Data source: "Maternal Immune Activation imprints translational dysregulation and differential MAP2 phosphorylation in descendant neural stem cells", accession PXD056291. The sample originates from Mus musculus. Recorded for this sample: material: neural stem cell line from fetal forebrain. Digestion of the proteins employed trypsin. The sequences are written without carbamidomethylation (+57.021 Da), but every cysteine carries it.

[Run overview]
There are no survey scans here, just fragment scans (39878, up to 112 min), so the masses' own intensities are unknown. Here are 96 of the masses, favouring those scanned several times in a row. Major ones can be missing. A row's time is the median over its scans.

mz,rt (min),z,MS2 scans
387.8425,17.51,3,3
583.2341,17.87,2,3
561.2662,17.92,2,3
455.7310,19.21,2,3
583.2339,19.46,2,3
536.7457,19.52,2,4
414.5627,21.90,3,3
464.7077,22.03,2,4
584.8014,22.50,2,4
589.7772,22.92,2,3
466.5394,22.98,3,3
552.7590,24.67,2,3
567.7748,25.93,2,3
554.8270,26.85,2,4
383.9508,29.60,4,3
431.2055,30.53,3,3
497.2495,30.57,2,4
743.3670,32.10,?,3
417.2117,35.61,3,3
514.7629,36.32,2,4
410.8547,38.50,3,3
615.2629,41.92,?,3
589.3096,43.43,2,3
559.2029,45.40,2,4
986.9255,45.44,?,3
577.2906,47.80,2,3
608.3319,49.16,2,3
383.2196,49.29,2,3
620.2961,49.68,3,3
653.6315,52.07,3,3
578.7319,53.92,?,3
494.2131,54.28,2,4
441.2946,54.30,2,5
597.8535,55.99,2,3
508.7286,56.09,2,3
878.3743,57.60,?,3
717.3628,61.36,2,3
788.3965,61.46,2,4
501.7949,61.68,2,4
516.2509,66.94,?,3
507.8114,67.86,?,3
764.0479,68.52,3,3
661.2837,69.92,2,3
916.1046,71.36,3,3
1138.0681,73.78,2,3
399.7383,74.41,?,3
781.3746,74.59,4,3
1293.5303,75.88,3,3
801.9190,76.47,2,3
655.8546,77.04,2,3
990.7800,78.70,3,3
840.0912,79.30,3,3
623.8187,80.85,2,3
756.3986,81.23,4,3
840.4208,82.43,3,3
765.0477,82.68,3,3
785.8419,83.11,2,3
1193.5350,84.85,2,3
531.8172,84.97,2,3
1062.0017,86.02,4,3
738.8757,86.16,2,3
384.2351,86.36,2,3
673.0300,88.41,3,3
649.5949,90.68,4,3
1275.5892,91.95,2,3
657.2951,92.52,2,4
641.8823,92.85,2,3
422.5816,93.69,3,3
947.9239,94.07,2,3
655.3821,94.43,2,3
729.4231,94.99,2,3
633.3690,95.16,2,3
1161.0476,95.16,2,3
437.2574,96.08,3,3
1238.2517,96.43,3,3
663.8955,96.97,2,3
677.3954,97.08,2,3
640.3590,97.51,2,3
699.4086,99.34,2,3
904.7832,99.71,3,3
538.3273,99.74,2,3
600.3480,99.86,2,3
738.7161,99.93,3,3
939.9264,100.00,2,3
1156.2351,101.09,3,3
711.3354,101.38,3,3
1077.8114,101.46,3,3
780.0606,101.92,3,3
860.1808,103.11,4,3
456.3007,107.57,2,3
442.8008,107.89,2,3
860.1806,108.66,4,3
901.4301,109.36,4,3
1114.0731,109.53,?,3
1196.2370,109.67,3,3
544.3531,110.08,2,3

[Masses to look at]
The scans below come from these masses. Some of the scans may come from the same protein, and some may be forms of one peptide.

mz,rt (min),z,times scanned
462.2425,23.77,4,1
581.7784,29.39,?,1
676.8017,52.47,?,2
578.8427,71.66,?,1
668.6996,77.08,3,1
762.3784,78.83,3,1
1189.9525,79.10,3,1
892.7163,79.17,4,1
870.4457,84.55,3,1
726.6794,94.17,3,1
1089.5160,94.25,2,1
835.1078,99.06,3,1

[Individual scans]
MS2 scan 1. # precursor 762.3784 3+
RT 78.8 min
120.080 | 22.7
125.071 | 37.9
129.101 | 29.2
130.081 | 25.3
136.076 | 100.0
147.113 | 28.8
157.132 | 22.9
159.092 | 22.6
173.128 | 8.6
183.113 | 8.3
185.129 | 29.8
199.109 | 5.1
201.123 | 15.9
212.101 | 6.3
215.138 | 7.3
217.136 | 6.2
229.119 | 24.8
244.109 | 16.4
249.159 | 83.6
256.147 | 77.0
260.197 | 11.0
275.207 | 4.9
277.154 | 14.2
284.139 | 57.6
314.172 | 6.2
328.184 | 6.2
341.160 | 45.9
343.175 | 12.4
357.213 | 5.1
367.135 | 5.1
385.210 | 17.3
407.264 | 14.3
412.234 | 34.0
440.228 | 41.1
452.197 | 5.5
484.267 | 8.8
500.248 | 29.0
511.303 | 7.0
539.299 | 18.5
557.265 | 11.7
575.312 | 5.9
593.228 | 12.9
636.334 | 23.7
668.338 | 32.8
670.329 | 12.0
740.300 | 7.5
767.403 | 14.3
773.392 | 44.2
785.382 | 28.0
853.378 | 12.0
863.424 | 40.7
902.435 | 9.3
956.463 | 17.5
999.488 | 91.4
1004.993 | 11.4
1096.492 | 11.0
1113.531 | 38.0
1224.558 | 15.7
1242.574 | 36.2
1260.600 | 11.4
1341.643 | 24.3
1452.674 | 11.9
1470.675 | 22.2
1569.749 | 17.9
Call: LYPWGVVEVENPEHNDFLK
Reliability: almost certain, 99%
Fragment ions:
| m/z | ion |
|---|---|
| 120.080 | imm(F) |
| 129.101 | y(1)-H2O |
| 136.076 | imm(Y) |
| 147.113 | y(1) |
| 159.092 | imm(W) |
| 201.123 | internal VE-CO |
| 212.101 | internal NP |
| 229.119 | internal VE |
| 244.109 | internal WG |
| 249.159 | a(2) |
| 260.197 | y(2) |
| 277.154 | b(2) |
| 284.139 | internal PW |
| 328.184 | internal VVE |
| 341.160 | internal PWG |
| 343.175 | internal WGV |
| 367.135 | internal HND |
| 385.210 | internal GVVE |
| 407.264 | y(3) |
| 440.228 | internal PWGV |
| 500.248 | y(8)^2+ |
| 539.299 | internal PWGVV |
| 557.265 | y(9)^2+ |
| 593.228 | internal PEHND |
| 636.334 | y(5) |
| 668.338 | internal PWGVVE |
| 670.329 | y(17)^3+ |
| 740.300 | internal PEHNDF |
| 773.392 | y(6) |
| 785.382 | y(13)^2+ |
| 863.424 | y(15)^2+ |
| 902.435 | y(7) |
| 956.463 | y(16)^2+ |
| 999.488 | y(8) |
| 1004.993 | y(17)^2+ |
| 1113.531 | y(9) |
| 1224.558 | y(10)-H2O |
| 1242.574 | y(10) |
| 1341.643 | y(11) |
| 1452.674 | y(12)-H2O |
| 1470.675 | y(12) |
| 1569.749 | y(13) |

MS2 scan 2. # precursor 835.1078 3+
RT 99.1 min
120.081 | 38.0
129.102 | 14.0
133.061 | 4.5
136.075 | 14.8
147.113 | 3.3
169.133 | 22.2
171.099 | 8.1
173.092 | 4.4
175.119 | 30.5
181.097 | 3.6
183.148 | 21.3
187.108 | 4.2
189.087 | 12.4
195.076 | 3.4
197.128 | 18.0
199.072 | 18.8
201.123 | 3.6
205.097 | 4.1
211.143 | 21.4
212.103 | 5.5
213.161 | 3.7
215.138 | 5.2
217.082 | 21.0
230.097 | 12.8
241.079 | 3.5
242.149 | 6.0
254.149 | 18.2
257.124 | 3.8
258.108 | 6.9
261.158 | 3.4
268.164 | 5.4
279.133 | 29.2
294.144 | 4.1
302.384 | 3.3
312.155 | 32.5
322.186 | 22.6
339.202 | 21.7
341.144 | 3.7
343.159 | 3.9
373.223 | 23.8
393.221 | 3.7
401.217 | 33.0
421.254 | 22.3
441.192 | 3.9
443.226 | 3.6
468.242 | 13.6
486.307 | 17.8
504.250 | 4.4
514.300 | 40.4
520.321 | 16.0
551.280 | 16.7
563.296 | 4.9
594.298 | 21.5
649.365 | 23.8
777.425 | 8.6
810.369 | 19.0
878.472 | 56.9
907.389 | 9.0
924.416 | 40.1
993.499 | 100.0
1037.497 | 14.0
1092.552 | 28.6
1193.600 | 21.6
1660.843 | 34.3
Call: DTLPVGFIPIQETVDTQEVVFR
Reliability: almost certain, 99%
Fragment ions:
| m/z | ion |
|---|---|
| 120.081 | imm(F) |
| 169.133 | internal PV-CO |
| 175.119 | y(1) |
| 183.148 | internal LP-CO |
| 189.087 | a(2) |
| 197.128 | internal PV |
| 199.072 | b(2)-H2O |
| 201.123 | internal TV |
| 205.097 | internal GF |
| 211.143 | internal LP |
| 215.138 | internal TL |
| 217.082 | b(2) |
| 242.149 | internal IQ |
| 254.149 | internal PVG |
| 258.108 | internal QE |
| 261.158 | internal FI |
| 312.155 | b(3)-H2O |
| 322.186 | y(2) |
| 339.202 | internal PIQ |
| 401.217 | internal PVGF |
| 421.254 | y(3) |
| 468.242 | internal PIQE |
| 514.300 | internal PVGFI |
| 520.321 | y(4) |
| 649.365 | y(5) |
| 777.425 | y(6) |
| 878.472 | y(7) |
| 993.499 | y(8) |
| 1193.600 | y(10) |
| 1660.843 | y(14) |

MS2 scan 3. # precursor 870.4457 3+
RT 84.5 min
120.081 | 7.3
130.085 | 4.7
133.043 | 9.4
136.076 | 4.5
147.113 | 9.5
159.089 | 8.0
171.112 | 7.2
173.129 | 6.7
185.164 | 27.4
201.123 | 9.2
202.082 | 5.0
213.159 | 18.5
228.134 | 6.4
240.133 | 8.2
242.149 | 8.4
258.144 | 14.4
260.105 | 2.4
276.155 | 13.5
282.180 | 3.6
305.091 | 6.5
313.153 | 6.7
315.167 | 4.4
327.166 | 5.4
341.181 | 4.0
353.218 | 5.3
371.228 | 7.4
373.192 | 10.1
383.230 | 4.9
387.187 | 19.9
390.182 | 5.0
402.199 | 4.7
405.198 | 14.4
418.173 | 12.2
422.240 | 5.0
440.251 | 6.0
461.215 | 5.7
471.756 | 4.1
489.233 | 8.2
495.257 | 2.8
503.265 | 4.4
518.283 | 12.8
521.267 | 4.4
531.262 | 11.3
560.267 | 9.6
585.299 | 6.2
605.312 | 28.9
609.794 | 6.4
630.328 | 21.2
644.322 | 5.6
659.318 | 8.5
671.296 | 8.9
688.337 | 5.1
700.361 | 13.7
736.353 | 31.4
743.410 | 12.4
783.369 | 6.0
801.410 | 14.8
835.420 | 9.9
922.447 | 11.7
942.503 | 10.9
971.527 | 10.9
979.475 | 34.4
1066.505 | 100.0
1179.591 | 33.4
Call: IVCSGLLQASSSNLISGSVMSIEEK
Reliability: almost certain, 99%
Fragment ions:
| m/z | ion |
|---|---|
| 130.085 | y(1)-NH3 |
| 133.043 | imm(C(cam)) |
| 147.113 | y(1) |
| 171.112 | internal GL |
| 173.129 | internal IS-CO |
| 185.164 | a(2) |
| 201.123 | internal IS |
| 202.082 | internal SN |
| 213.159 | b(2) |
| 228.134 | internal NL |
| 242.149 | internal LQ |
| 258.144 | y(2)-H2O |
| 260.105 | internal VC |
| 276.155 | y(2) |
| 305.091 | internal CSG |
| 315.167 | internal SNL |
| 371.228 | internal SGLL |
| 373.192 | b(3) |
| 387.187 | y(3)-H2O |
| 402.199 | internal SSNL |
| 405.198 | y(3) |
| 418.173 | internal CSGL |
| 518.283 | y(4) |
| 605.312 | y(5) |
| 630.328 | b(6) |
| 736.353 | y(6) |
| 743.410 | b(7) |
| 835.420 | y(7) |
| 922.447 | y(8) |
| 942.503 | b(9) |
| 979.475 | y(9) |
| 1066.505 | y(10) |
| 1179.591 | y(11) |

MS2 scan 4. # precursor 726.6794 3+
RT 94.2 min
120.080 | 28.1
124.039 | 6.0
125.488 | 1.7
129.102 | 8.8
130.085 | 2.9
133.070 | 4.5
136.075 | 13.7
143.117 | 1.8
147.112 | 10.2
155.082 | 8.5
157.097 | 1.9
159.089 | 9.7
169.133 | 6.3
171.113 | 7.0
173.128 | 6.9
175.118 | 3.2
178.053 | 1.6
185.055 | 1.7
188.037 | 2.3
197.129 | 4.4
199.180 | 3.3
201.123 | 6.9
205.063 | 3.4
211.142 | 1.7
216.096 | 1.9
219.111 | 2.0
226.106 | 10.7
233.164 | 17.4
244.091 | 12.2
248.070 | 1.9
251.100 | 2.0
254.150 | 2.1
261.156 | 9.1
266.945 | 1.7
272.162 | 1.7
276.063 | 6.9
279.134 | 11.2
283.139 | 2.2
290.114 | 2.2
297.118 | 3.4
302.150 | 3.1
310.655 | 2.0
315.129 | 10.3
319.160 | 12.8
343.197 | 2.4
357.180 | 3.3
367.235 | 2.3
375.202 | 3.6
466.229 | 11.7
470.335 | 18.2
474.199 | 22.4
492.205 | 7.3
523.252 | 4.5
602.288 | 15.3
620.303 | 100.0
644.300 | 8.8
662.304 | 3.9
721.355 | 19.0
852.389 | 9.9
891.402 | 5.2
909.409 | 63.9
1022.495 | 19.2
Call: FINEASYMSILGMTPGFGDK
Reliability: almost certain, 99%
Fragment ions:
| m/z | ion |
|---|---|
| 120.080 | imm(F) |
| 129.102 | y(1)-H2O |
| 130.085 | y(1)-NH3 |
| 136.075 | imm(Y) |
| 143.117 | internal LG-CO |
| 147.112 | y(1) |
| 155.082 | internal PG |
| 171.113 | internal LG |
| 173.128 | internal SI-CO |
| 201.123 | internal SI |
| 216.096 | internal NE-CO |
| 233.164 | a(2) |
| 244.091 | internal NE |
| 251.100 | internal SY |
| 261.156 | b(2) |
| 290.114 | internal GMT |
| 297.118 | internal NEA-H2O |
| 302.150 | internal LGM |
| 310.655 | y(6)^2+ |
| 315.129 | internal NEA |
| 319.160 | y(3) |
| 375.202 | b(3) |
| 466.229 | y(4) |
| 474.199 | internal PGFGD |
| 523.252 | y(5) |
| 602.288 | y(6)-H2O |
| 620.303 | y(6) |
| 644.300 | b(6)-H2O |
| 721.355 | y(7) |
| 852.389 | y(8) |
| 891.402 | y(9)-H2O |
| 909.409 | y(9) |
| 1022.495 | y(10) |

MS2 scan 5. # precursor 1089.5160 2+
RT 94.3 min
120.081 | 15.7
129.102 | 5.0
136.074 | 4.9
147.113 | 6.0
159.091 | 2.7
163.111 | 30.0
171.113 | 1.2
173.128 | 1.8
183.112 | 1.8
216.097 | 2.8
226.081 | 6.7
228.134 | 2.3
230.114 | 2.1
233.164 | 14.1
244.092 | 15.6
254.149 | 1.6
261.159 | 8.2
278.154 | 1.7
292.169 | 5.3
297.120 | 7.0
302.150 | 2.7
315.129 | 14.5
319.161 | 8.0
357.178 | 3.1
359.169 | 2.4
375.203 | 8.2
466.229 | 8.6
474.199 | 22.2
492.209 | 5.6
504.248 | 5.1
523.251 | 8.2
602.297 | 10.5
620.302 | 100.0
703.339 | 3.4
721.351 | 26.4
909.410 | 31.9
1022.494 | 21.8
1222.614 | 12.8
The same neutral mass as scan 4, in a different charge state and at about the same time. The peaks in common include that scan's y(1), y(3), y(4), y(5), y(6), y(7), y(9) and y(10).
Call: FINEASYMSILGMTPGFGDK
Reliability: almost certain, 99%
Fragment ions:
| m/z | ion |
|---|---|
| 120.081 | imm(F) |
| 129.102 | y(1)-H2O |
| 136.074 | imm(Y) |
| 147.113 | y(1) |
| 171.113 | internal LG |
| 216.097 | internal NE-CO |
| 226.081 | internal NE-H2O |
| 228.134 | internal IN |
| 233.164 | a(2) |
| 244.092 | internal NE |
| 261.159 | b(2) |
| 297.120 | internal NEA-H2O |
| 302.150 | internal PGF |
| 315.129 | internal NEA |
| 319.161 | y(3) |
| 357.178 | internal INE |
| 359.169 | internal PGFG |
| 375.203 | b(3) |
| 466.229 | y(4) |
| 474.199 | internal PGFGD |
| 504.248 | b(4) |
| 523.251 | y(5) |
| 602.297 | y(6)-H2O |
| 620.302 | y(6) |
| 703.339 | y(7)-H2O |
| 721.351 | y(7) |
| 909.410 | y(9) |
| 1022.494 | y(10) |
| 1222.614 | y(12) |

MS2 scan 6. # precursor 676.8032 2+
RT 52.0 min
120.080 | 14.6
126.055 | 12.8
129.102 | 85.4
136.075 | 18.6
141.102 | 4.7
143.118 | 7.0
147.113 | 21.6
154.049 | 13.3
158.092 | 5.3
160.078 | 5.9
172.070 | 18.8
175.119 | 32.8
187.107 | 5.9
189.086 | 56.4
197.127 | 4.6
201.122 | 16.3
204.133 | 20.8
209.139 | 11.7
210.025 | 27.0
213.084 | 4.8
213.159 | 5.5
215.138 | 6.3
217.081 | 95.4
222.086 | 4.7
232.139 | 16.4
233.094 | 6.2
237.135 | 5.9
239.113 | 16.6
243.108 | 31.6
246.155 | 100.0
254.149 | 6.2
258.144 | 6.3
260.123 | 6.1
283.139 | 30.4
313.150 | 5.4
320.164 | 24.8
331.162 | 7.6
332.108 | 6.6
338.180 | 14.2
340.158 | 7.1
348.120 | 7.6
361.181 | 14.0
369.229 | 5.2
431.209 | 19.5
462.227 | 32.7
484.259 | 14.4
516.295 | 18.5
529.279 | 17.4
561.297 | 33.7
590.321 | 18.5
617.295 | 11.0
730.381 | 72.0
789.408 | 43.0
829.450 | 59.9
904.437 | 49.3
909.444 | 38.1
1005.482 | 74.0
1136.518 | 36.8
Call: SEMTDDLVTDAR
Reliability: almost certain, 99%
Fragment ions:
| m/z | ion |
|---|---|
| 158.092 | y(1)-NH3 |
| 175.119 | y(1) |
| 189.086 | a(2) |
| 201.122 | internal VT |
| 213.159 | internal LV |
| 217.081 | b(2) |
| 233.094 | internal MT |
| 246.155 | y(2) |
| 332.108 | internal TDD |
| 348.120 | b(3) |
| 361.181 | y(3) |
| 462.227 | y(4) |
| 561.297 | y(5) |
| 789.408 | y(7) |
| 904.437 | y(8) |
| 1005.482 | y(9) |
| 1136.518 | y(10) |

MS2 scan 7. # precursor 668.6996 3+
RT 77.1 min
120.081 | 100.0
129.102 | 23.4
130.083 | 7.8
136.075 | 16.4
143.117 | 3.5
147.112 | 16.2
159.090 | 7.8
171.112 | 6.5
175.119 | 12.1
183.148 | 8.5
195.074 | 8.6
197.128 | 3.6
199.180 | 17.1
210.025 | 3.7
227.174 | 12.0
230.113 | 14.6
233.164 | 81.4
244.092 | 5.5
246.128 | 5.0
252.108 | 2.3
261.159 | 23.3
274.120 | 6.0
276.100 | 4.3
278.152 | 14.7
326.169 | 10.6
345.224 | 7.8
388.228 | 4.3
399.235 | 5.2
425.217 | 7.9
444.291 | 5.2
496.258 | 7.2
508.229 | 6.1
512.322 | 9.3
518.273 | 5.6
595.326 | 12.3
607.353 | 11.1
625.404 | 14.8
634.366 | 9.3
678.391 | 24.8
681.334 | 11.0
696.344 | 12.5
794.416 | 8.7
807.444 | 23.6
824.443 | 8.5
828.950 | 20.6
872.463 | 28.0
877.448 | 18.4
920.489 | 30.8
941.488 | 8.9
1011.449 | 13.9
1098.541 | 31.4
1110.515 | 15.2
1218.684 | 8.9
Call: FISPFGHGLKPLDVAFMK
Reliability: almost certain, 99%
Fragment ions:
| m/z | ion |
|---|---|
| 120.081 | imm(F) |
| 129.102 | y(1)-H2O |
| 143.117 | internal GL-CO |
| 147.112 | y(1) |
| 171.112 | internal GL |
| 233.164 | a(2) |
| 252.108 | internal GHG |
| 261.159 | b(2) |
| 278.152 | y(2) |
| 326.169 | internal PLD |
| 425.217 | y(3) |
| 496.258 | y(4) |
| 595.326 | y(5) |
| 828.950 | y(15)^2+ |
| 872.463 | y(16)^2+ |
| 920.489 | y(8) |
| 1218.684 | y(11) |

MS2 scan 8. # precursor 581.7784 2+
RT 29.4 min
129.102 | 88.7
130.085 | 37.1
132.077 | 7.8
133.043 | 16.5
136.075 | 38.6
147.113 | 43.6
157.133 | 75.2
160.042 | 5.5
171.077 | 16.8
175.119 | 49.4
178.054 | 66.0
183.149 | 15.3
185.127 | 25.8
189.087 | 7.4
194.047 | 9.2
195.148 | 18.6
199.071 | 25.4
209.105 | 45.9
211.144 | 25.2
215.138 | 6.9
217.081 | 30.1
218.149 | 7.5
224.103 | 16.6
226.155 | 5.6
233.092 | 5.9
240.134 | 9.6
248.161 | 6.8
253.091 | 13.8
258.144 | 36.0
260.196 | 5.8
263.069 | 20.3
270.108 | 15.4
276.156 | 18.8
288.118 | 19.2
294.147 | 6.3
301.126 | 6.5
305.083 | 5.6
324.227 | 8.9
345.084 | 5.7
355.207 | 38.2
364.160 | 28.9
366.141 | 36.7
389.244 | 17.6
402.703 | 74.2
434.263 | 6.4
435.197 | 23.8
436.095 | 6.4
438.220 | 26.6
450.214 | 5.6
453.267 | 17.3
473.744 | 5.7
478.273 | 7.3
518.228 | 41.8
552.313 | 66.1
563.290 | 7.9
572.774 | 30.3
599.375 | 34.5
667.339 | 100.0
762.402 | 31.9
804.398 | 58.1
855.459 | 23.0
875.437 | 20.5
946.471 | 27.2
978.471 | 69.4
Call: ESAAHDYTLR
Reliability: almost certain, 99%
Fragment ions:
| m/z | ion |
|---|---|
| 136.075 | imm(Y) |
| 175.119 | y(1) |
| 189.087 | a(2) |
| 199.071 | b(2)-H2O |
| 217.081 | b(2) |
| 270.108 | b(3)-H2O |
| 288.118 | b(3) |
| 402.703 | y(6)^2+ |
| 438.220 | y(7)^2+ |
| 473.744 | y(8)^2+ |
| 552.313 | y(4) |
| 572.774 | precursor-H2O^2+ |
| 667.339 | y(5) |
| 804.398 | y(6) |
| 875.437 | y(7) |
| 946.471 | y(8) |

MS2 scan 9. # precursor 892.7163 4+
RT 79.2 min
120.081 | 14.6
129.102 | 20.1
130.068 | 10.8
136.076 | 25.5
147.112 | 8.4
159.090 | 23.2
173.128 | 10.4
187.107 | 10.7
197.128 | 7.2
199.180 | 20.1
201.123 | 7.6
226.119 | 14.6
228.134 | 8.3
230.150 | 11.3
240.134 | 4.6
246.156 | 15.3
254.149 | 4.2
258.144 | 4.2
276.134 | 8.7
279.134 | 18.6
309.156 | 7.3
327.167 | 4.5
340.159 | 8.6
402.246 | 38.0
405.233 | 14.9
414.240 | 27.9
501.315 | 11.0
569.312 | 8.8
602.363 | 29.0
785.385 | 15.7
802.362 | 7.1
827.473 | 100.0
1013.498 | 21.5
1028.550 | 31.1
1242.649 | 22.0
Call: LITKPQNLNDAYGPPSNFLEIDVSNPQTVGVGR[Methyl]
Reliability: about even, 40%
Fragment ions:
| m/z | ion |
|---|---|
| 120.081 | imm(F) |
| 136.076 | imm(Y) |
| 173.128 | internal TV-CO |
| 187.107 | internal VS |
| 199.180 | a(2) |
| 201.123 | internal TV |
| 226.119 | internal PQ |
| 228.134 | internal NL |
| 230.150 | internal TK |
| 240.134 | internal TVG-H2O |
| 246.156 | y(2) |
| 258.144 | internal TVG |
| 309.156 | internal PQT-H2O |
| 327.167 | internal PQT |
| 340.159 | internal PQN |
| 402.246 | y(4) |
| 405.233 | y(8)-H2O^2+ |
| 414.240 | y(8)^2+ |
| 501.315 | y(5) |
| 569.312 | b(10)^2+ |
| 602.363 | y(6) |
| 827.473 | y(8) |
| 1028.550 | y(10) |
| 1242.649 | y(12) |

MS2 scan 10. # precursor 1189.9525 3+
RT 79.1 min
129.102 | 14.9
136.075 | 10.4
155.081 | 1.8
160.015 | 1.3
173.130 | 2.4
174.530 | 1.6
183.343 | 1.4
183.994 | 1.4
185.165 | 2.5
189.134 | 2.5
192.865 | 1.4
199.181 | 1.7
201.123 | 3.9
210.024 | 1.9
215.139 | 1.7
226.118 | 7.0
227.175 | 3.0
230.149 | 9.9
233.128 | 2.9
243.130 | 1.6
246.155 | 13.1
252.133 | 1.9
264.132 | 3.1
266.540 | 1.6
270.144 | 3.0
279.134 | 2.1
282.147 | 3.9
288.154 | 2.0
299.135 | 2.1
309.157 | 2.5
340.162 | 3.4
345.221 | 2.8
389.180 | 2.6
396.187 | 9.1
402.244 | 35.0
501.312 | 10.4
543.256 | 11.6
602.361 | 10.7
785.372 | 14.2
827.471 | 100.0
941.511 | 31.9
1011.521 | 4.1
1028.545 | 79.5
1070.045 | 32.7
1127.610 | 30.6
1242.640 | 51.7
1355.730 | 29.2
Call: LITKPQNLNDAYGPPSNFLEIDVSNPQTVGVGR[Methyl]
Reliability: about even, 40%
Fragment ions:
| m/z | ion |
|---|---|
| 136.075 | imm(Y) |
| 155.081 | internal GP |
| 173.130 | internal TV-CO |
| 189.134 | y(1) |
| 199.181 | a(2) |
| 201.123 | internal TV |
| 215.139 | internal IT |
| 226.118 | internal PQ |
| 227.175 | b(2) |
| 230.149 | internal TK |
| 246.155 | y(2) |
| 252.133 | internal GPP |
| 299.135 | internal PSN |
| 340.162 | internal PQN |
| 345.221 | y(3) |
| 389.180 | internal AYGP |
| 396.187 | internal PPSN |
| 402.244 | y(4) |
| 501.312 | y(5) |
| 543.256 | internal PPSNF |
| 602.361 | y(6) |
| 827.471 | y(8) |
| 941.511 | y(9) |
| 1011.521 | y(10)-NH3 |
| 1028.545 | y(10) |
| 1127.610 | y(11) |
| 1242.640 | y(12) |
| 1355.730 | y(13) |

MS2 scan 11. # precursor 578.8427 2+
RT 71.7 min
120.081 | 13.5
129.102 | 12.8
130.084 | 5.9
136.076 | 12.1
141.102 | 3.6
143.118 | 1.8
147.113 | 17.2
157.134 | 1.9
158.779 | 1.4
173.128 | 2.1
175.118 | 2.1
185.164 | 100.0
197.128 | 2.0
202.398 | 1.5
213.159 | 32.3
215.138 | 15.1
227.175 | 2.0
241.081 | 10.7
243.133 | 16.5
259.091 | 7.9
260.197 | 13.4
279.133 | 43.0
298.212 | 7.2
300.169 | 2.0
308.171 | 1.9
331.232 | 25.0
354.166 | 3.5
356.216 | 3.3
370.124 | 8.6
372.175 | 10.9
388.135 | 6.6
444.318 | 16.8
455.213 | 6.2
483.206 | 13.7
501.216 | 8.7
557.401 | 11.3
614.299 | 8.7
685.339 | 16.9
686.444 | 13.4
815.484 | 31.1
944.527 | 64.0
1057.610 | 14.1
Call: VLEEELLALK
Reliability: almost certain, 99%
Fragment ions:
| m/z | ion |
|---|---|
| 129.102 | y(1)-H2O |
| 130.084 | y(1)-NH3 |
| 147.113 | y(1) |
| 185.164 | a(2) |
| 213.159 | b(2) |
| 215.138 | internal LE-CO |
| 227.175 | internal LL |
| 241.081 | internal EE-H2O |
| 243.133 | internal LE |
| 259.091 | internal EE |
| 260.197 | y(2) |
| 298.212 | internal LLA |
| 331.232 | y(3) |
| 354.166 | internal LEE-H2O |
| 356.216 | internal ELL |
| 370.124 | internal EEE-H2O |
| 372.175 | internal LEE |
| 388.135 | internal EEE |
| 444.318 | y(4) |
| 501.216 | internal LEEE |
| 557.401 | y(5) |
| 686.444 | y(6) |
| 815.484 | y(7) |
| 944.527 | y(8) |
| 1057.610 | y(9) |

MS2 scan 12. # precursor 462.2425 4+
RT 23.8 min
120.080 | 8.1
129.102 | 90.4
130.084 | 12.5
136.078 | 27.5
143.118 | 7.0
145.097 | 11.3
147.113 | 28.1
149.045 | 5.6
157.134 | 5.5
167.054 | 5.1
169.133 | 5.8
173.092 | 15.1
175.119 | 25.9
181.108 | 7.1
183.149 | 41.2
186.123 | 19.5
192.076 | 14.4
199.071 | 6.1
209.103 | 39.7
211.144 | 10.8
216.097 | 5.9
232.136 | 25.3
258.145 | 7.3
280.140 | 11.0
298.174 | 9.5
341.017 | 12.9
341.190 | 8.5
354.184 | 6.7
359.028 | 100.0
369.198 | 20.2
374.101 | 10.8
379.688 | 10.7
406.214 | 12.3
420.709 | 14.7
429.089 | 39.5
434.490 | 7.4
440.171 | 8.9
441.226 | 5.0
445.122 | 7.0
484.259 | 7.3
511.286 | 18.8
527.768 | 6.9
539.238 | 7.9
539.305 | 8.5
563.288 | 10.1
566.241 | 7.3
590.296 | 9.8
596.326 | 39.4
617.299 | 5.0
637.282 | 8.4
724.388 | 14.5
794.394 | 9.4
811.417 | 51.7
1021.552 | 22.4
Call: AHACVTGKPISQGGIHGR
Reliability: almost certain, 99%
Fragment ions:
| m/z | ion |
|---|---|
| 175.119 | y(1) |
| 181.108 | a(2) |
| 209.103 | b(2) |
| 258.145 | internal VTG |
| 280.140 | b(3) |
| 298.174 | internal PIS |
| 341.190 | y(10)^3+ |
| 354.184 | y(7)-NH3^2+ |
| 369.198 | y(3) |
| 406.214 | y(8)^2+ |
| 440.171 | b(4) |
| 511.286 | y(10)^2+ |
| 539.238 | b(5) |
| 539.305 | y(5) |
| 596.326 | y(6) |
| 617.299 | b(12)-NH3^2+ |
| 724.388 | y(7) |
| 794.394 | y(8)-NH3 |
| 811.417 | y(8) |
| 1021.552 | y(10) |

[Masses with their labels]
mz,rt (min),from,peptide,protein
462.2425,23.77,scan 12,AHACVTGKPISQGGIHGR,Glud1
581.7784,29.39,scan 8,ESAAHDYTLR,Ptpn11
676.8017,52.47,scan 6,SEMTDDLVTDAR,Gfer
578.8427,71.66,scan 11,VLEEELLALK,Hibch
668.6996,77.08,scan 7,FISPFGHGLKPLDVAFMK,Septin2
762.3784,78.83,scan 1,LYPWGVVEVENPEHNDFLK,Septin2
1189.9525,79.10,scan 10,LITKPQNLNDAYGPPSNFLEIDVSNPQTVGVGR[Methyl] (only a guess),"Snx3, if the peptide is right"
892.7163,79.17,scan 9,LITKPQNLNDAYGPPSNFLEIDVSNPQTVGVGR[Methyl] (only a guess),"Snx3, if the peptide is right"
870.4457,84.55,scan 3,IVCSGLLQASSSNLISGSVMSIEEK,Pcyox1
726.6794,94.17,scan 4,FINEASYMSILGMTPGFGDK,Glud1
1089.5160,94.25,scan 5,FINEASYMSILGMTPGFGDK,Glud1
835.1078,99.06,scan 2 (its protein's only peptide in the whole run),DTLPVGFIPIQETVDTQEVVFR,Mvb12b (rests on one peptide)

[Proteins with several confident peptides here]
- Scans 1 and 7: 2 peptides of Septin-2 (Septin2, P42208). These scans cover residues 152-169 and 257-275 of its 361 residues.
- Scans 4, 5 and 12: 2 peptides of Glutamate dehydrogenase 1, mitochondrial (Glud1, P26443). These scans cover residues 251-268 and 283-302 of its 558 residues.